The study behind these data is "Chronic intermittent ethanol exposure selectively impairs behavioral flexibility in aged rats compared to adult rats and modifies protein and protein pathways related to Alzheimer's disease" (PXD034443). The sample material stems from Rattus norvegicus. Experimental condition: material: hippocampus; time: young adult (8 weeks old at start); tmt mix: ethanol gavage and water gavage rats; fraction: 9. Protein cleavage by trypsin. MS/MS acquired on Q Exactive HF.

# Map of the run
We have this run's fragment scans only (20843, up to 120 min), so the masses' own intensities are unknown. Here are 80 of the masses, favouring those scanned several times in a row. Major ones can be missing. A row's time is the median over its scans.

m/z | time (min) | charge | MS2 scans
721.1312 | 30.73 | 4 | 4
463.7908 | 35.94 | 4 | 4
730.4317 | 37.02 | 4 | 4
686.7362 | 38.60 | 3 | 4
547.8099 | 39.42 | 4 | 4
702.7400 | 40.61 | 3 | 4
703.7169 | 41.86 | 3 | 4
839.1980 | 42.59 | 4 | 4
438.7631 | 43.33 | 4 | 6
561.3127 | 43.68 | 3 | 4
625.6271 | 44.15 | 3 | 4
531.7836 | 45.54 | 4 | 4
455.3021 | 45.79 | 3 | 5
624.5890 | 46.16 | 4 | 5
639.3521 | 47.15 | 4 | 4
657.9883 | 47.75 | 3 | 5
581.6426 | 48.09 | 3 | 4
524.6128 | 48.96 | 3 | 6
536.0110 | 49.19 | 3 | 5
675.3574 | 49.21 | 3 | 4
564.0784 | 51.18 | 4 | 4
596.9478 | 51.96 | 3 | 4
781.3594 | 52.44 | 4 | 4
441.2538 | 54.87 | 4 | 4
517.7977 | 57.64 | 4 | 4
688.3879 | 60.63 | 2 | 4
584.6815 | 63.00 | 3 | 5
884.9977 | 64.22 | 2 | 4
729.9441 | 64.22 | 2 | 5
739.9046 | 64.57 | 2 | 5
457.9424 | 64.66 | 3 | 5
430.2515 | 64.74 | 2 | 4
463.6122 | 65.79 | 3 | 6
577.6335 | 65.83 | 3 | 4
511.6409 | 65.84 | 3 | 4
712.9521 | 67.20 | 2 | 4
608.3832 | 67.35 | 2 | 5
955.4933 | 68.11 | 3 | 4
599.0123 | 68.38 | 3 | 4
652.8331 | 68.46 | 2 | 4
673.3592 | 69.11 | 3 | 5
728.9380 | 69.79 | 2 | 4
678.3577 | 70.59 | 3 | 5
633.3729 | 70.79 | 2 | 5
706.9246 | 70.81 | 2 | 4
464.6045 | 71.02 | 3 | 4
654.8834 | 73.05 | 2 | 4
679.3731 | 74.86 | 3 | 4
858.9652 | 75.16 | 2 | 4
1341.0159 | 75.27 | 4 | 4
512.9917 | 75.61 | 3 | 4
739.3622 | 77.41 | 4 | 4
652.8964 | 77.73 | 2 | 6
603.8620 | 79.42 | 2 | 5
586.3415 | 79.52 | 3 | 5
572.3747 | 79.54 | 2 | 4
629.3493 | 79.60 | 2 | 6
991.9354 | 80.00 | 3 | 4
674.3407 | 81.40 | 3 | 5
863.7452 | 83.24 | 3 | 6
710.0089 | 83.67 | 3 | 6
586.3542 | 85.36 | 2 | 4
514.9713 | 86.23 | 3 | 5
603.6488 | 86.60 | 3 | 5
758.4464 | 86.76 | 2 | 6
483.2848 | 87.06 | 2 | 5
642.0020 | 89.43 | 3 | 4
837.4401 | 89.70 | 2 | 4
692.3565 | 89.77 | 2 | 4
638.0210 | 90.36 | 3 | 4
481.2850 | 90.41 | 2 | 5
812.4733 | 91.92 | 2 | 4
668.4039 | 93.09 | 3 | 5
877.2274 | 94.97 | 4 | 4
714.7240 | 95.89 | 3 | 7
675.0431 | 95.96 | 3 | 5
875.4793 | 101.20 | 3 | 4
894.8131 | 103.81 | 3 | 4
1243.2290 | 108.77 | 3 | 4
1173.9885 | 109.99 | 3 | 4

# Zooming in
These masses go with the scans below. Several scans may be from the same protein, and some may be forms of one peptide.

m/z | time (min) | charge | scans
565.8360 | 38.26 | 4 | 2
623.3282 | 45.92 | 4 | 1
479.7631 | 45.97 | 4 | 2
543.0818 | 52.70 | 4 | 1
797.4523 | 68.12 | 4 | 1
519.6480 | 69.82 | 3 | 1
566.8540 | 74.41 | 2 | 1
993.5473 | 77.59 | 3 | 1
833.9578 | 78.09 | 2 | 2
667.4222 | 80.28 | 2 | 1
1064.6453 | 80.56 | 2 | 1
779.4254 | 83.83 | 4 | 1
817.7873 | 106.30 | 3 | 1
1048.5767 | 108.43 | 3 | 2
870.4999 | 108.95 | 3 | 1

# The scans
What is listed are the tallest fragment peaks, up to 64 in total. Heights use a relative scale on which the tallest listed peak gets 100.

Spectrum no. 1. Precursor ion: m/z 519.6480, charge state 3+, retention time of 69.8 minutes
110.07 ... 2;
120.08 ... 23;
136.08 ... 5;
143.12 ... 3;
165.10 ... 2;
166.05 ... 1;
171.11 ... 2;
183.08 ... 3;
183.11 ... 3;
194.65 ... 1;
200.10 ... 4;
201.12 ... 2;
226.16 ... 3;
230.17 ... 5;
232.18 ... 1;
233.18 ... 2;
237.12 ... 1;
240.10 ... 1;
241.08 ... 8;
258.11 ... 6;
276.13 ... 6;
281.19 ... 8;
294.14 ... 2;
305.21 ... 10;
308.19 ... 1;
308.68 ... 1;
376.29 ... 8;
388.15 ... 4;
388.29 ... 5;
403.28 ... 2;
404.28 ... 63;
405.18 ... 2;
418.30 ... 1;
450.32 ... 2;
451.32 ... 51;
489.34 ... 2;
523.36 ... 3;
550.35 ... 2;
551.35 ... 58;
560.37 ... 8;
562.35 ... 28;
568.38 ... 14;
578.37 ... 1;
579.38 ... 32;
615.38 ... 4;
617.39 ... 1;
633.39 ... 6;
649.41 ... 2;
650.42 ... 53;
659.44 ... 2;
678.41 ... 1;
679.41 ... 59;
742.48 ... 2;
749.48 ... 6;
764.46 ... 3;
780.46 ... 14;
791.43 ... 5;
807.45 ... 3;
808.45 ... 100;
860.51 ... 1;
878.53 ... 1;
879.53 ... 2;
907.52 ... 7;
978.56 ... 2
Peptide: (+304.21)-VFQEVAQK(+304.21)
Confidence: 99%
Annotated peaks: b4 = 808.45; b1 = 404.28; b3 = 679.41; b2 = 551.35; y3 = 650.42; y1 = 451.32; y2 = 579.38; y2-NH3 = 562.35; F immonium = 120.08; a4 = 780.46; whole tag = 305.21; a1 = 376.29; b5 = 907.52; internal FQ = 276.13; y3-NH3 = 633.39; internal QE = 258.11; y4 = 749.48; b4-NH3 = 791.43; internal AQ = 200.10; a2 = 523.36; internal VA-CO = 143.12; y1(2+) = 226.16; b6 = 978.56; internal FQE = 405.18; a5 = 879.53; internal VA = 171.11; y5-H2O = 860.51; internal QE-H2O = 240.10; y5 = 878.53

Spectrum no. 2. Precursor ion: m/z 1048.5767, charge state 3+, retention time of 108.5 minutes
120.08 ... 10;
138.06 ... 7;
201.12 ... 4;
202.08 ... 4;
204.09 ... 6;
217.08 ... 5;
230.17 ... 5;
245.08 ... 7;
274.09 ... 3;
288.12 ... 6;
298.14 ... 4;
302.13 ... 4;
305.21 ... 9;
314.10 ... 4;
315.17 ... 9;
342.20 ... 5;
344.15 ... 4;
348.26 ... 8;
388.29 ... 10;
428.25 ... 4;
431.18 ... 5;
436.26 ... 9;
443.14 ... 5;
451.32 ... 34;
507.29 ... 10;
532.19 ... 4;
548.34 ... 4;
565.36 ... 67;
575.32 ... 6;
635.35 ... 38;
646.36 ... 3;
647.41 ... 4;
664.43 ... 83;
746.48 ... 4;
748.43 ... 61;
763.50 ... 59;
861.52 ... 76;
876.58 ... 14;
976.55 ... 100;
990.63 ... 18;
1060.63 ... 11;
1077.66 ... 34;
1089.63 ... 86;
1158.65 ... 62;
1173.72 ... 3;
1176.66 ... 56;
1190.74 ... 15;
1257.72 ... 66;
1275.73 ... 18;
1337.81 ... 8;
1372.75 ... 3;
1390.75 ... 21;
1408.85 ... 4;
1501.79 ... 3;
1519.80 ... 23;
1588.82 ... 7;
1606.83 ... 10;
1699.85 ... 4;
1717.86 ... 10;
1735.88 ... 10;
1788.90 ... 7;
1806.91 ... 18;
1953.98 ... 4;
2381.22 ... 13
Peptide: (+304.21)-MAQLLDLSVDESEAFLSNLVVNK(+304.21)
Confidence: 99%
Annotated peaks: b6 = 976.55; b7 = 1089.63; y3 = 664.43; b5 = 861.52; y2 = 565.36; b9-H2O = 1257.72; b8-H2O = 1158.65; b4 = 748.43; y4 = 763.50; b8 = 1176.66; b3 = 635.35; y7 = 1077.66; y1 = 451.32; b11 = 1519.80; b10 = 1390.75; b9 = 1275.73; y6 = 990.63; b14 = 1806.91; y8 = 1190.74; y5 = 876.58; b19 = 2381.22; y7-NH3 = 1060.63; b13 = 1735.88; b12 = 1606.83; b2 = 507.29; F immonium = 120.08; b13-H2O = 1717.86; whole tag = 305.21; b1 = 436.26; internal LSN = 315.17; y9 = 1337.81; b14-H2O = 1788.90; b12-H2O = 1588.82; internal DE = 245.08; internal SEA = 288.12; internal SVDE = 431.18; internal ES = 217.08; internal LLD = 342.20; internal SVD = 302.13; internal LS = 201.12; y2-NH3 = 548.34; internal VDE = 344.15; y10 = 1408.85; internal LSNL = 428.25; b15 = 1953.98; y3-NH3 = 647.41; internal SN = 202.08; y4-NH3 = 746.48; y8-NH3 = 1173.72; b11-H2O = 1501.79; b10-H2O = 1372.75

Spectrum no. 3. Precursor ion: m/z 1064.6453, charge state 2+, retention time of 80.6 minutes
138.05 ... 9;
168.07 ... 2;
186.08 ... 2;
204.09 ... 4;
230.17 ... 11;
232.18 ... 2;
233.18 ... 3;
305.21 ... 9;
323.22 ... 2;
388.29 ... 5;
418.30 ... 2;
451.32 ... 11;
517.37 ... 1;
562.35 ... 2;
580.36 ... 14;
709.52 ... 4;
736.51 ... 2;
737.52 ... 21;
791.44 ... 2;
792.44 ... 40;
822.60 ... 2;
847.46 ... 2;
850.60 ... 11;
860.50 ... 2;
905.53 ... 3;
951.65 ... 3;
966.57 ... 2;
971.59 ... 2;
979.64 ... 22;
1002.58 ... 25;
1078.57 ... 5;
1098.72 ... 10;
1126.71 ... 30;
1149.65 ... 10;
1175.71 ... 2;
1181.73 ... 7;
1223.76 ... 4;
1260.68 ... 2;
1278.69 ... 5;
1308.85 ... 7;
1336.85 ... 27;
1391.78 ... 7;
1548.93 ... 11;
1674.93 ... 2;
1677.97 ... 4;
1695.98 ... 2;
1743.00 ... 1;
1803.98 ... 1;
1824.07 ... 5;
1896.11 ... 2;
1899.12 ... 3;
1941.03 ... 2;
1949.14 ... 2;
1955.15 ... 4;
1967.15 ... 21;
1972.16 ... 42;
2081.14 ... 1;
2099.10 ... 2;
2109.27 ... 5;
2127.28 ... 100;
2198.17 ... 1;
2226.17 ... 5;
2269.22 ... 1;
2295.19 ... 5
Peptide: (+304.21)-K(+304.21)IEFPLPDEK(+304.21)
Confidence: 99%
Annotated peaks: y4 = 792.44; b4 = 1126.71; b6 = 1336.85; y6 = 1002.58; b3 = 979.64; b1 = 737.52; y2 = 580.36; b8 = 1548.93; y1 = 451.32; b2 = 850.60; y7 = 1149.65; a4 = 1098.72; whole tag = 305.21; a6 = 1308.85; y9 = 1391.78; y8 = 1278.69; a1 = 709.52; b9 = 1677.97; b5 = 1223.76; a3 = 951.65; y5 = 905.53; a2 = 822.60; y8-H2O = 1260.68; y2-H2O = 562.35

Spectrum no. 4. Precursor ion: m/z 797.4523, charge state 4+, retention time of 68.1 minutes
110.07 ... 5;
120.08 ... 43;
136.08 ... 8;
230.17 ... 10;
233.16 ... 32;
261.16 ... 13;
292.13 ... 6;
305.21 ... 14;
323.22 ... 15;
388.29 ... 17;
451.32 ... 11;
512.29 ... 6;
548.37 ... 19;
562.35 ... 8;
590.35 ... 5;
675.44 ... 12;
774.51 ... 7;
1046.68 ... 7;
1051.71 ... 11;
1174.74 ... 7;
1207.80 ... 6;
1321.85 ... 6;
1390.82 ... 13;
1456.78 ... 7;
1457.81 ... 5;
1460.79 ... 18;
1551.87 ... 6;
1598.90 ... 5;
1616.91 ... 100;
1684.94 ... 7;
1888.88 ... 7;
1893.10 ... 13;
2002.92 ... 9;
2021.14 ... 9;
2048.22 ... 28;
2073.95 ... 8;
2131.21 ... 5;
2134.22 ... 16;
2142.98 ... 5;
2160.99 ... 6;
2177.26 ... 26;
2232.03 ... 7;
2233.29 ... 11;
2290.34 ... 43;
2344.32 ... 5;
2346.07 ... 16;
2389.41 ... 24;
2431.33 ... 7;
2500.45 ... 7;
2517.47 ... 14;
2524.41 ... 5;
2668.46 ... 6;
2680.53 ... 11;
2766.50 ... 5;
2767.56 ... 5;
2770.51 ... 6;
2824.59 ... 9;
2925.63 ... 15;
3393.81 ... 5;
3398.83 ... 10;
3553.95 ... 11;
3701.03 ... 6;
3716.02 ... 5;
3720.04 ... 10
Peptide: FLTGSYQVLEK(+304.21)PESEQYK(+304.21)K(+304.21)
Confidence: 90%
Annotated peaks: y8 = 1616.91; F immonium = 120.08; a2 = 233.16; whole tag = 305.21; y6 = 1390.82; b2 = 261.16; internal LEK(+304.21) = 675.44; y1 = 451.32; Y immonium = 136.08; y13-H2O = 2500.45; y3 = 1046.68; internal VLEK(+304.21) = 774.51; y4 = 1174.74; y8-H2O = 1598.90

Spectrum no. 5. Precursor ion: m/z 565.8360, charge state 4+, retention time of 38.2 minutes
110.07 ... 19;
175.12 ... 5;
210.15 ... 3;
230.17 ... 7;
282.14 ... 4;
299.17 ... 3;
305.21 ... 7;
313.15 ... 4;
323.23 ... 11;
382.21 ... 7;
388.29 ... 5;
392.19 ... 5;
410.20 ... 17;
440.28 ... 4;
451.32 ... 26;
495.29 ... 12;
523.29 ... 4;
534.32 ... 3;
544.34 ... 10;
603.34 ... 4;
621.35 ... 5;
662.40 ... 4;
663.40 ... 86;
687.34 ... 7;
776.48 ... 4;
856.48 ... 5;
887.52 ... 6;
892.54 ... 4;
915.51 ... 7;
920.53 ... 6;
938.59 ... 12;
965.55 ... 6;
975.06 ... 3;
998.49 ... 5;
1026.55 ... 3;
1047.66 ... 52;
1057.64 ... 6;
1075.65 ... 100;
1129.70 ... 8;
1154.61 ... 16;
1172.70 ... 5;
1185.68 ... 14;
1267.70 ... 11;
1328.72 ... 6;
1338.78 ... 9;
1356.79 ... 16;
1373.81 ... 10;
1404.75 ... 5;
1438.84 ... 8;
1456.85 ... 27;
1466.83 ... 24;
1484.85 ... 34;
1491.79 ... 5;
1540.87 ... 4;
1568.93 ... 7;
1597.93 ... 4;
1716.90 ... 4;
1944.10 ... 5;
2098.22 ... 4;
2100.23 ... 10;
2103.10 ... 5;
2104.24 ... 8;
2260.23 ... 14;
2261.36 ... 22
Peptide: (+304.21)-K(+304.21)NSHPPSQIPDK(+304.21)
Confidence: 99%
Annotated peaks: b4 = 1075.65; y3 = 663.40; a4 = 1047.66; b8 = 1484.85; a8 = 1456.85; y1 = 451.32; b8-H2O = 1466.83; H immonium = 110.07; internal PPSQ = 410.20; b7 = 1356.79; y8 = 1185.68; b3 = 938.59; b7-H2O = 1338.78; whole tag = 305.21; y5-NH3 = 887.52; b4-H2O = 1057.64; b5 = 1172.70; y4 = 776.48; b9 = 1597.93; internal PPS = 282.14; internal PPSQI = 523.29; internal PSQ = 313.15

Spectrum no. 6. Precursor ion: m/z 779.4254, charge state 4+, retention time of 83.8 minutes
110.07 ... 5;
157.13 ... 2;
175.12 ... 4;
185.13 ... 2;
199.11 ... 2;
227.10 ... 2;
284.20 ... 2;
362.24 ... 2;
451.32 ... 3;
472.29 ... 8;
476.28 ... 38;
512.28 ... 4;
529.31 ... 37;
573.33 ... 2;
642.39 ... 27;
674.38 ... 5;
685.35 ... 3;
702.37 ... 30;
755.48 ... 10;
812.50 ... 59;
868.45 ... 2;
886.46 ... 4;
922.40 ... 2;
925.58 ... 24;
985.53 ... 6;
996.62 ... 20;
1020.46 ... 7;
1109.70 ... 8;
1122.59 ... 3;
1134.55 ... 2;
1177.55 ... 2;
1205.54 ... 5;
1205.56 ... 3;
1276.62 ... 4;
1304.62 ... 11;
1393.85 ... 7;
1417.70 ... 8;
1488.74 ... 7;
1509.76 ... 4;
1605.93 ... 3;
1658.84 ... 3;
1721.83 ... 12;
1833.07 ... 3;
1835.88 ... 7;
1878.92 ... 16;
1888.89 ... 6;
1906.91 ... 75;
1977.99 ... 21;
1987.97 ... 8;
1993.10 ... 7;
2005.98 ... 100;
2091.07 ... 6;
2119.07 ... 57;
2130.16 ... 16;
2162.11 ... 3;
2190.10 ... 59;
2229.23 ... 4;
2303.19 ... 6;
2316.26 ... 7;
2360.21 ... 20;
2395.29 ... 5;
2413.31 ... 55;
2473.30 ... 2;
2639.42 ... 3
Peptide: (+304.21)-GNPEPSVHC(+57.02)ARPDGGAVLALGLLGPVTR
Confidence: 99%
Annotated peaks: b17 = 2005.98; b16 = 1906.91; b19 = 2190.10; y8 = 812.50; b18 = 2119.07; y24 = 2413.31; b2 = 476.28; y5 = 529.31; b4 = 702.37; y6 = 642.39; y9 = 925.58; a17 = 1977.99; y10 = 996.62; b21 = 2360.21; a16 = 1878.92; y21 = 2130.16; b13 = 1721.83; y7 = 755.48; y11 = 1109.70; b17-H2O = 1987.97; y4 = 472.29; y20 = 1993.10; y15 = 1393.85; b15 = 1835.88; y23 = 2316.26; b20 = 2303.19; a18 = 2091.07; b7 = 985.53; b16-H2O = 1888.89; H immonium = 110.07; a4 = 674.38; y24-H2O = 2395.29; y1 = 175.12; y22 = 2229.23; b11 = 1509.76; b6 = 886.46; y5-NH3 = 512.28; a19 = 2162.11; b8 = 1122.59; y26 = 2639.42; b4-NH3 = 685.35; y19 = 1833.07; y17 = 1605.93; b3 = 573.33; b6-H2O = 868.45; internal LA-CO = 157.13; b22 = 2473.30; internal AVL = 284.20; internal PE-CO = 199.11; b1 = 362.24; internal LA = 185.13; internal PE = 227.10

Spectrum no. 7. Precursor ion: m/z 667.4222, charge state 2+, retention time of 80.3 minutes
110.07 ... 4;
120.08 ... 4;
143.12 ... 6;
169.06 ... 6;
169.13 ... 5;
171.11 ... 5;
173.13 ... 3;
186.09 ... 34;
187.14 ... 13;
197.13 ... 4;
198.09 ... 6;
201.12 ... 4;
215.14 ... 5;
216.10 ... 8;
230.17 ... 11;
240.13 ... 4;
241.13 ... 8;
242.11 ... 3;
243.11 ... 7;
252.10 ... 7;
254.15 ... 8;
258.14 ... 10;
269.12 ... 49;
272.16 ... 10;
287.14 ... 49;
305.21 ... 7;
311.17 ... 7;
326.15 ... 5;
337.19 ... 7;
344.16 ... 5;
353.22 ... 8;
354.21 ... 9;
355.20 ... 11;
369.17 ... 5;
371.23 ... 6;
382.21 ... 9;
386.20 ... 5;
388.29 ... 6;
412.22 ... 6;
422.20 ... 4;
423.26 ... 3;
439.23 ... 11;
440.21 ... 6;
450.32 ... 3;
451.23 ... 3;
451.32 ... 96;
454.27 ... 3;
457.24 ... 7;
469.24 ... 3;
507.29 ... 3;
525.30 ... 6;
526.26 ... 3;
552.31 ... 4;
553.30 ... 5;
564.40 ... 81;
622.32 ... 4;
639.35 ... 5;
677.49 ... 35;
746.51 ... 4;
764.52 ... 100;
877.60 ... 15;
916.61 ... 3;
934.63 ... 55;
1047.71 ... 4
Peptide: ANTIGISLIK(+304.21)
Confidence: 99%
Annotated peaks: y4 = 764.52; y1 = 451.32; y2 = 564.40; y6 = 934.63; b3-H2O = 269.12; b3 = 287.14; y3 = 677.49; b2 = 186.09; y5 = 877.60; internal TI-CO = 187.14; b5-H2O = 439.23; internal TIG = 272.16; b4-H2O = 382.21; internal TIG-H2O = 254.15; internal NT = 216.10; whole tag = 305.21; b5 = 457.24; internal IGIS = 371.23; internal NT-H2O = 198.09; b5-NH3 = 440.21; internal IG-CO = 143.12; b2-NH3 = 169.06; internal IG = 171.11; internal TI = 215.14; internal NTIG = 386.20; b6-NH3 = 553.30; b7-H2O = 639.35; y7 = 1047.71; internal IS = 201.12; b6-H2O = 552.31; internal TI-H2O = 197.13; y4-H2O = 746.51; internal IS-CO = 173.13; y6-H2O = 916.61

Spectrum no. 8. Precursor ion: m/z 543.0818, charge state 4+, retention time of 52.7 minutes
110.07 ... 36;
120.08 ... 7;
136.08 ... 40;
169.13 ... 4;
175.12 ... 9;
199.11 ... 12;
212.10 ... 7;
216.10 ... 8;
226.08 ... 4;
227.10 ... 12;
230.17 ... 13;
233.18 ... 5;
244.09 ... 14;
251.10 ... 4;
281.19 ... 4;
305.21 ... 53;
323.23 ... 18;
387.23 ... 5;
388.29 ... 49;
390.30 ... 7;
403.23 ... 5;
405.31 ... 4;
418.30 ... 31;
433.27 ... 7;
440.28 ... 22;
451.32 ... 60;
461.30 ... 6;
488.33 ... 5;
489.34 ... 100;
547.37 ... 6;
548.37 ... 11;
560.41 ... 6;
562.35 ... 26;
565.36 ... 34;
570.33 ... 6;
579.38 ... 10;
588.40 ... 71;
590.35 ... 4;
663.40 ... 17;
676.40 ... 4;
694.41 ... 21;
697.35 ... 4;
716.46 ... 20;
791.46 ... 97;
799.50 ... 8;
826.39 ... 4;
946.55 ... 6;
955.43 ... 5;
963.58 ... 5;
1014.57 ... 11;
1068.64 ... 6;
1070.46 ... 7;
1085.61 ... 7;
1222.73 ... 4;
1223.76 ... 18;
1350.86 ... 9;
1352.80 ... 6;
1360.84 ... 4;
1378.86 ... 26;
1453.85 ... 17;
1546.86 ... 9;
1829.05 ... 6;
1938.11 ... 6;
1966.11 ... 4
Peptide: (+304.21)-IAVQTEK(+304.21)PENK(+304.21)
Confidence: 99%
Annotated peaks: b2 = 489.34; y4 = 791.46; b3 = 588.40; y1 = 451.32; whole tag = 305.21; y2 = 565.36; b1 = 418.30; b7 = 1378.86; internal EK(+304.21) = 562.35; y3 = 694.41; b4 = 716.46; y5 = 1223.76; y7 = 1453.85; internal TEK(+304.21) = 663.40; internal EN = 244.09; internal PE = 227.10; internal PE-CO = 199.11; a7 = 1350.86; internal EN-CO = 216.10; b5-H2O = 799.50; a1 = 390.30; y6 = 1352.80; a3 = 560.41; b6 = 946.55; y4-H2O(2+) = 387.23; y3-H2O = 676.40; internal EN-H2O = 226.08; b7-H2O = 1360.84

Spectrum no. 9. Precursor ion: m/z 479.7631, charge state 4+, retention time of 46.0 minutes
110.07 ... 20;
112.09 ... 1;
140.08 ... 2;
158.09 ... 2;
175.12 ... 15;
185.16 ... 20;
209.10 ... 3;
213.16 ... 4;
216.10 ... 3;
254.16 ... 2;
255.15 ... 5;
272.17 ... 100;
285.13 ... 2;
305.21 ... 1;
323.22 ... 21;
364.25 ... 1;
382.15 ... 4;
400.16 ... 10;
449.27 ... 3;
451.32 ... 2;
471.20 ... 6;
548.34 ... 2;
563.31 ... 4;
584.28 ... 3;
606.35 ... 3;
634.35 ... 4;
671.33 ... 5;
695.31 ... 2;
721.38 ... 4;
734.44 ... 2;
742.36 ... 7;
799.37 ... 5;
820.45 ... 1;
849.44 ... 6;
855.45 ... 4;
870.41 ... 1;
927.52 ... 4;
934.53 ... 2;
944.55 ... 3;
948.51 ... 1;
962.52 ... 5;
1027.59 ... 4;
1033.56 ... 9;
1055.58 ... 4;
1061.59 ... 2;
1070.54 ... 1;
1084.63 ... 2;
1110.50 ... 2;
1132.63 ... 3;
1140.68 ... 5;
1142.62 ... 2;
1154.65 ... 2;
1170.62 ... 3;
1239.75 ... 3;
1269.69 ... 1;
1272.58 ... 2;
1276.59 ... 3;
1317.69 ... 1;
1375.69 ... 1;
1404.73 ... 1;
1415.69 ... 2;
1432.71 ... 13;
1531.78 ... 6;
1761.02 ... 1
Peptide: (+304.21)-IVGSNASQLAHFDPR
Confidence: 90%
Annotated peaks: y2 = 272.17; H immonium = 110.07; y1 = 175.12; internal HFD = 400.16; y6 = 742.36; internal AHFD = 471.20; y2-NH3 = 255.15; y5 = 671.33; y7 = 855.45; internal AH = 209.10; internal SQ = 216.10; y2-H2O = 254.16; y1-NH3 = 158.09; internal HF = 285.13; b8 = 1061.59; y9 = 1070.54; whole tag = 305.21; R-NH3 immonium = 112.09

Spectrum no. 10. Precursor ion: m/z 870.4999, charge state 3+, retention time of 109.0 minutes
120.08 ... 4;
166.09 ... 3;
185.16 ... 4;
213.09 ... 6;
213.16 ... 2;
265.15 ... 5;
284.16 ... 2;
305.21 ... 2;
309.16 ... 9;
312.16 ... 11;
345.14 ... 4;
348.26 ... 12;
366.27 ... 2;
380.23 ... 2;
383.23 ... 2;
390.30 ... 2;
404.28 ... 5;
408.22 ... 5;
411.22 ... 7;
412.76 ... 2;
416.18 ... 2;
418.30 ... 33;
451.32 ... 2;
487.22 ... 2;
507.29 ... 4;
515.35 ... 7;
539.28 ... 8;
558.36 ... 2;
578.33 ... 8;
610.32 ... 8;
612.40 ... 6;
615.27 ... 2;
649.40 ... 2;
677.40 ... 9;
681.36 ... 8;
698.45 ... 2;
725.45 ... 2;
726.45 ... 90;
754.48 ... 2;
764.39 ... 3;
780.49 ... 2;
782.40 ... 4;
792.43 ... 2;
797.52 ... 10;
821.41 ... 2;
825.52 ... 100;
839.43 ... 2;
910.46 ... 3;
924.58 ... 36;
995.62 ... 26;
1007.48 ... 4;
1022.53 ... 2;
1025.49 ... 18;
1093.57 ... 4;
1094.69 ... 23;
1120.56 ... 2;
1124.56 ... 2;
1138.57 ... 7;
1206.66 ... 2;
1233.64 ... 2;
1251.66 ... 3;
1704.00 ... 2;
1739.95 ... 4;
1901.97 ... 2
Peptide: (+304.21)-LPPNVVAVPDVVQAATGADILVF
Confidence: 99%
Annotated peaks: b5 = 825.52; b4 = 726.45; b6 = 924.58; b1 = 418.30; b7 = 995.62; b8 = 1094.69; internal VPD = 312.16; a5 = 797.52; internal PPN = 309.16; internal PPNVVA = 578.33; internal PDVVQA = 610.32; internal PDVVQ = 539.28; b2 = 515.35; internal VPDV = 411.22; internal PD = 213.09; b3 = 612.40; internal PPNV = 408.22; y2 = 265.15; internal TGAD = 345.14; internal PPNVV = 507.29; internal LV-CO = 185.16; F immonium = 120.08; y1 = 166.09; internal LV = 213.16; a1 = 390.30; b14 = 1704.00; whole tag = 305.21; a4 = 698.45

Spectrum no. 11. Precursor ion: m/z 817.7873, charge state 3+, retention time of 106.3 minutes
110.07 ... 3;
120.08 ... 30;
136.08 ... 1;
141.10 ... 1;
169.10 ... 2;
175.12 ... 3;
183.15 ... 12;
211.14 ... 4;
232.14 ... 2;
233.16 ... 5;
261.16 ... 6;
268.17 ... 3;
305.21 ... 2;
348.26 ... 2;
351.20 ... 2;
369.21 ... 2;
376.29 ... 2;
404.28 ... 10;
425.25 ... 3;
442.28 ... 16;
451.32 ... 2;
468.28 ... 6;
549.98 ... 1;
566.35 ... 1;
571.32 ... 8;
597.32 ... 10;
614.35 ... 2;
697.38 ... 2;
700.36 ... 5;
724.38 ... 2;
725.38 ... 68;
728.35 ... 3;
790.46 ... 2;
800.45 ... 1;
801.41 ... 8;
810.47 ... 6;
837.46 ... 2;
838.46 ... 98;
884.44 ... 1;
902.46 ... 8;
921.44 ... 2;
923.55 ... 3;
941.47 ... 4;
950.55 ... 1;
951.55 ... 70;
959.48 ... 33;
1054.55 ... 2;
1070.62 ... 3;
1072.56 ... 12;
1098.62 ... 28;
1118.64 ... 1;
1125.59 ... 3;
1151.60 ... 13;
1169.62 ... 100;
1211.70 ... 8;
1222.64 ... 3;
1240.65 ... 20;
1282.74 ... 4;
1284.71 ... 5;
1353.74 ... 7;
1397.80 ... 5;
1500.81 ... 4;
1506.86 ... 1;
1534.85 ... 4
Peptide: (+304.21)-YEQLLFLAPLGTTEEPLGR
Confidence: 99%
Annotated peaks: y11 = 1169.62; b4 = 838.46; b5 = 951.55; b3 = 725.38; y9 = 959.48; F immonium = 120.08; b6 = 1098.62; y12 = 1240.65; y4 = 442.28; y11-H2O = 1151.60; internal PL-CO = 183.15; y10 = 1072.56; b2 = 597.32; y7 = 801.41; y8 = 902.46; b7 = 1211.70; y5 = 571.32; y13 = 1353.74; a4 = 810.47; internal LF = 261.16; b1 = 468.28; y6 = 700.36; internal LF-CO = 233.16; y14 = 1500.81; b8 = 1282.74; internal PL = 211.14; y9-H2O = 941.47; a6 = 1070.62; y4-NH3 = 425.25; internal PLG = 268.17; a5 = 923.55; y1 = 175.12; y12-H2O = 1222.64; a3 = 697.38; y10-H2O = 1054.55; whole tag = 305.21; internal AP = 169.10; internal PLGT = 369.21; y2 = 232.14; internal AP-CO = 141.10; Y immonium = 136.08; y8-H2O = 884.44

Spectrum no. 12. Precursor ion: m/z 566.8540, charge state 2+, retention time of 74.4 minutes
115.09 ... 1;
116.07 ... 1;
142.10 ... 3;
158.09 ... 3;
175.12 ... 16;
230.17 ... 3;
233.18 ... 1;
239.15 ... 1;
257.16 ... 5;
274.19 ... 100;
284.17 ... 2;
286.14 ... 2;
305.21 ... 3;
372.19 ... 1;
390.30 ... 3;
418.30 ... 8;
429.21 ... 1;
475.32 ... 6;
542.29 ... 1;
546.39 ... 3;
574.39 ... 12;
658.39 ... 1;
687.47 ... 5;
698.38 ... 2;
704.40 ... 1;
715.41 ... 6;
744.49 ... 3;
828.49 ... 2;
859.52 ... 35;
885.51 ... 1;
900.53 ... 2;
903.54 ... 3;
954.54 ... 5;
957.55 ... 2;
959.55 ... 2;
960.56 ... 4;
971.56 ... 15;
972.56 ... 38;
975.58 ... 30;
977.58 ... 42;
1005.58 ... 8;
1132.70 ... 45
Peptide: (+304.21)-LGVLGDVR
Confidence: 99%
Annotated peaks: y2 = 274.19; precursor = 1132.70; b6 = 859.52; y1 = 175.12; b3 = 574.39; b1 = 418.30; b2 = 475.32; y7 = 715.41; b4 = 687.47; y2-NH3 = 257.16; y1-NH3 = 158.09; a3 = 546.39; whole tag = 305.21; a1 = 390.30; b5 = 744.49; y7-NH3 = 698.38; internal LGD = 286.14; y4-NH3 = 429.21; y5-NH3 = 542.29; y3-NH3 = 372.19; y6 = 658.39

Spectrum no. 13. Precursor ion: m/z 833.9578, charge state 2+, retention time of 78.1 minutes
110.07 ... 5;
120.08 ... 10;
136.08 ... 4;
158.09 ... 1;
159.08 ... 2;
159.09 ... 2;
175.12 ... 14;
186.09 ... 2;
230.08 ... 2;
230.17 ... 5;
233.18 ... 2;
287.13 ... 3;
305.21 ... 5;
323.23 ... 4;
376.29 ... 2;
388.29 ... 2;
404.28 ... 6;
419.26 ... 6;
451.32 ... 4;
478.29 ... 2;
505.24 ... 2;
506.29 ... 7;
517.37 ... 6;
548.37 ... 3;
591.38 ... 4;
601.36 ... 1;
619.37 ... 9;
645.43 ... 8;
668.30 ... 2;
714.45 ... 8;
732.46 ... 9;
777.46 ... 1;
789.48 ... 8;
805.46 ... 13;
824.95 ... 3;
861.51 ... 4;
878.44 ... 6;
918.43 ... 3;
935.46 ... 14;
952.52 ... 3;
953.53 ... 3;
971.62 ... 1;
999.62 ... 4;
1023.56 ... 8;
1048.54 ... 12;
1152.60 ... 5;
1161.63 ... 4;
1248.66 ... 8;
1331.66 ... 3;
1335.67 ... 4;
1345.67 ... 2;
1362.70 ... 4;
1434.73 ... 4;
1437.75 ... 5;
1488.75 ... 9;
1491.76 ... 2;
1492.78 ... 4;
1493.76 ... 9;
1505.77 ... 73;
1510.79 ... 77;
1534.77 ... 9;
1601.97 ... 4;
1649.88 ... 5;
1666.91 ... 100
Peptide: (+304.21)-NSILGPLYSQDR
Confidence: 99%
Annotated peaks: precursor = 1666.91; y1 = 175.12; y8 = 935.46; y9 = 1048.54; b4 = 732.46; b3 = 619.37; b5 = 789.48; b4-H2O = 714.45; y11 = 1248.66; b2 = 506.29; y7 = 878.44; b1 = 419.26; whole tag = 305.21; a3 = 591.38; b7 = 999.62; y10 = 1161.63; Y immonium = 136.08; y8-NH3 = 918.43; precursor-H2O(2+) = 824.95; y5 = 668.30; y4 = 505.24; a2 = 478.29; y1-NH3 = 158.09; b3-H2O = 601.36; a7 = 971.62

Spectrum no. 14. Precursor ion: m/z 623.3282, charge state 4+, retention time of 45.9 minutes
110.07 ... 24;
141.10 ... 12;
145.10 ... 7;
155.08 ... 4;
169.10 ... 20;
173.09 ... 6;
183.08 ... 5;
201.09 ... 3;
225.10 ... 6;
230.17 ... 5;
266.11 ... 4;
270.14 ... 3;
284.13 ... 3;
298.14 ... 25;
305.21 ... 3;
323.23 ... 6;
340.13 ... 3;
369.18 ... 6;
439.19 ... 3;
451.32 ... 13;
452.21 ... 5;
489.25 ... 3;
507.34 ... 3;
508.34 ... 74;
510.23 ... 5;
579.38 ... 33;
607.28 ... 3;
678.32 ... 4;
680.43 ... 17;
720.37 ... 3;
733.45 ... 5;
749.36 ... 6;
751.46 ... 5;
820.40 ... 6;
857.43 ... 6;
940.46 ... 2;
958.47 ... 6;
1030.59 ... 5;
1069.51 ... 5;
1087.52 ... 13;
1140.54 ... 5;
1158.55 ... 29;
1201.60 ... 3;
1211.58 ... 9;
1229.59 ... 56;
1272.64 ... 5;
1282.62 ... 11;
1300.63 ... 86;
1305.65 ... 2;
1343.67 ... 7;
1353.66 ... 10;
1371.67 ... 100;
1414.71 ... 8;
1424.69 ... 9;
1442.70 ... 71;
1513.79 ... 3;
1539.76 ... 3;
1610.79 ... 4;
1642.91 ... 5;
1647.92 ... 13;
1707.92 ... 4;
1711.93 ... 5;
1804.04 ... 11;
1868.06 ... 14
Peptide: HSDVALPHTEAAAAAPAEATAGK(+304.21)
Confidence: 98%
Annotated peaks: b14 = 1371.67; b13 = 1300.63; y2 = 508.34; b15 = 1442.70; b12 = 1229.59; y3 = 579.38; b11 = 1158.55; internal PAE = 298.14; H immonium = 110.07; internal AP = 169.10; y4 = 680.43; b10 = 1087.52; y1 = 451.32; internal AP-CO = 141.10; b13-H2O = 1282.62; b14-H2O = 1353.66; b12-H2O = 1211.58; b15-H2O = 1424.69; a15 = 1414.71; internal AT-CO = 145.10; a14 = 1343.67; internal APAE = 369.18; b2 = 225.10; internal AT = 173.09; b8 = 857.43; b9 = 958.47; y5-H2O = 733.45; y8-H2O = 1030.59; b5 = 510.23; b10-H2O = 1069.51; b11-H2O = 1140.54; y5 = 751.46; internal EA-H2O = 183.08; a13 = 1272.64; internal AT-H2O = 155.08; b17 = 1610.79; whole tag = 305.21; b4 = 439.19; internal EA = 201.09; a12 = 1201.60; b7 = 720.37; b16 = 1539.76; b3 = 340.13; internal PHTEAA = 607.28; b9-H2O = 940.46

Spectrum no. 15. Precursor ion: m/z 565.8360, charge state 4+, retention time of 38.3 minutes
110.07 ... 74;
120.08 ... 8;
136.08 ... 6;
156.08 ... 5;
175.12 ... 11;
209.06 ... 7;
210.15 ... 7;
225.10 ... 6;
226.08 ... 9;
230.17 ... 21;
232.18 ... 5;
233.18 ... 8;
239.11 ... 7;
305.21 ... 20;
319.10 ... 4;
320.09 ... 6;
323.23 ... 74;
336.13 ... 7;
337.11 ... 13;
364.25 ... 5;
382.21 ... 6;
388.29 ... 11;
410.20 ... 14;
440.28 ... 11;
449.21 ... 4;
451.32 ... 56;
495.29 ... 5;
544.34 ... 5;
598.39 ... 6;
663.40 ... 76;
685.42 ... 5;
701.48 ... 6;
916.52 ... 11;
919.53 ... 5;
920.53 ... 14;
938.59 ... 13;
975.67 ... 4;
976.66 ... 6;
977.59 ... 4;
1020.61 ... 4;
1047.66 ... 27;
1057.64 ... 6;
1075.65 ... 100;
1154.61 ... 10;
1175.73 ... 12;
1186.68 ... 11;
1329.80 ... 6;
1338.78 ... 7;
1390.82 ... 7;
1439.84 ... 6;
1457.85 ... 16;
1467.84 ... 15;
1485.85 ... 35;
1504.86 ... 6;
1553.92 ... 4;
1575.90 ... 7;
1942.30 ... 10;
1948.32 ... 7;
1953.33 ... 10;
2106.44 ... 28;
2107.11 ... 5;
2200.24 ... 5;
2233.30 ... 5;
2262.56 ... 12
The same precursor as scan 5 and at about the same time. The peaks in common include that scan's b3, b4, y1 and y3.
Peptide: (+304.21)-K(+304.21)NSHPPSQIPDK(+304.21)
Confidence: 90%
Annotated peaks: b4 = 1075.65; y3 = 663.40; H immonium = 110.07; y1 = 451.32; a4 = 1047.66; whole tag = 305.21; b8-NH3 = 1467.84; internal PPSQ = 410.20; b3 = 938.59; b7-H2O = 1338.78; b4-H2O = 1057.64

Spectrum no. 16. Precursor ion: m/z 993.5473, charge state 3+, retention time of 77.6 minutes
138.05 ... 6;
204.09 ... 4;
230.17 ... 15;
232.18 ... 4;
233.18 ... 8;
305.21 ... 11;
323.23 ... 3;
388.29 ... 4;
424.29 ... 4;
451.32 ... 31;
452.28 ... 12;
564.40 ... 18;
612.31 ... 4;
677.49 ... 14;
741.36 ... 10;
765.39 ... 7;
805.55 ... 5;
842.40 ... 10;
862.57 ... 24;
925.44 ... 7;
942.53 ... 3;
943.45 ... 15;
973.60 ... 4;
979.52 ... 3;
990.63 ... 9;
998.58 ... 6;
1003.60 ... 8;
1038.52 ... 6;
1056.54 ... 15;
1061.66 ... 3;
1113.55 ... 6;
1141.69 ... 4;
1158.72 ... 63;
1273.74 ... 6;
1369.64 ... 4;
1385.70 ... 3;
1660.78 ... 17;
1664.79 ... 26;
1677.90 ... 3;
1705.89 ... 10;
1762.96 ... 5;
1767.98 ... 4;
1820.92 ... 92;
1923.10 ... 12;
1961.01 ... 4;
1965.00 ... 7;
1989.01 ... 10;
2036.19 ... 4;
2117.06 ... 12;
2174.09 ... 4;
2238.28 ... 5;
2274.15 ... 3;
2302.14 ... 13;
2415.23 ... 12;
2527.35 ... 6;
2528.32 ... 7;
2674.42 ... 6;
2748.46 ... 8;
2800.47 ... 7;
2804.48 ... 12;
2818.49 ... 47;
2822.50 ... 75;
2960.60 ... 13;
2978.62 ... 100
Peptide: (+304.21)-FC(+57.02)ETTIGC(+57.02)K(+304.21)DPAQGQLLK(+304.21)
Confidence: 99%
Annotated peaks: precursor = 2978.62; b10 = 1820.92; y8 = 1158.72; y1 = 451.32; y5 = 862.57; y2 = 564.40; b6 = 1056.54; b5 = 943.45; y3 = 677.49; b15 = 2302.14; b13 = 2117.06; b16 = 2415.23; y12 = 1923.10; b1 = 452.28; whole tag = 305.21; b3 = 741.36; b12 = 1989.01; b9 = 1705.89; b4 = 842.40; y6 = 990.63; internal GC(+57.02)K(+304.21)D = 765.39; b5-H2O = 925.44; b17 = 2528.32; b6-H2O = 1038.52; y9 = 1273.74; b7 = 1113.55; y17 = 2527.35; y4 = 805.55; y15 = 2238.28; b2 = 612.31; y6-NH3 = 973.60; y8-NH3 = 1141.69; b14 = 2174.09; y13 = 2036.19; a1 = 424.29; a12 = 1961.01; a9 = 1677.90; y7 = 1061.66; a15 = 2274.15

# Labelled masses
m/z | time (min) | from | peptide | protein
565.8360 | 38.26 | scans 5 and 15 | (+304.21)-K(+304.21)NSHPPSQIPDK(+304.21) | Peak1
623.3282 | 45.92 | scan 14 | HSDVALPHTEAAAAAPAEATAGK(+304.21) | Rims1
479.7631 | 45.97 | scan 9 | (+304.21)-IVGSNASQLAHFDPR | Gpd1
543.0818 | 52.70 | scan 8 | (+304.21)-IAVQTEK(+304.21)PENK(+304.21) | Peak1
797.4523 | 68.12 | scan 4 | FLTGSYQVLEK(+304.21)PESEQYK(+304.21)K(+304.21) | Agap2
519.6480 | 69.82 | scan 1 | (+304.21)-VFQEVAQK(+304.21) | Agap2
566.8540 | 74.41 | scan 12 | (+304.21)-LGVLGDVR | Agap2
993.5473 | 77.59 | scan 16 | (+304.21)-FC(+57.02)ETTIGC(+57.02)K(+304.21)DPAQGQLLK(+304.21) | Gpd1
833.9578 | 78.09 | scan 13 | (+304.21)-NSILGPLYSQDR | Setd3
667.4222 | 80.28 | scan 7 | ANTIGISLIK(+304.21) | Gpd1
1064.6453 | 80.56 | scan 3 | (+304.21)-K(+304.21)IEFPLPDEK(+304.21) | Psmc1
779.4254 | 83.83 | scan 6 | (+304.21)-GNPEPSVHC(+57.02)ARPDGGAVLALGLLGPVTR | Icam5
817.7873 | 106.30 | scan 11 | (+304.21)-YEQLLFLAPLGTTEEPLGR | Agap2
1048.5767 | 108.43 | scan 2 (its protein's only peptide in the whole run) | (+304.21)-MAQLLDLSVDESEAFLSNLVVNK(+304.21) | Psmd12 (rests on one peptide)
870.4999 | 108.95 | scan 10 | (+304.21)-LPPNVVAVPDVVQAATGADILVF | Gpd1

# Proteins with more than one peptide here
- Scans 1, 4, 11 and 12: 4 peptides of Arf-GAP with GTPase, ANK repeat and PH domain-containing protein 2 (Agap2, Q8CGU4). These scans cover residues 403-410, 420-438, 552-559 and 1032-1050 of its 1186 residues.
- Scans 5, 8 and 15: 2 peptides of Inactive tyrosine-protein kinase PEAK1 (Peak1, D4A563). These scans cover residues 428-438 and 1023-1034 of its 1733 residues.
- Scans 7, 9, 10 and 16: 4 peptides of Glycerol-3-phosphate dehydrogenase [NAD(+)], cytoplasmic (Gpd1, O35077). These scans cover residues 21-35, 69-91, 111-120 and 161-178 of its 349 residues.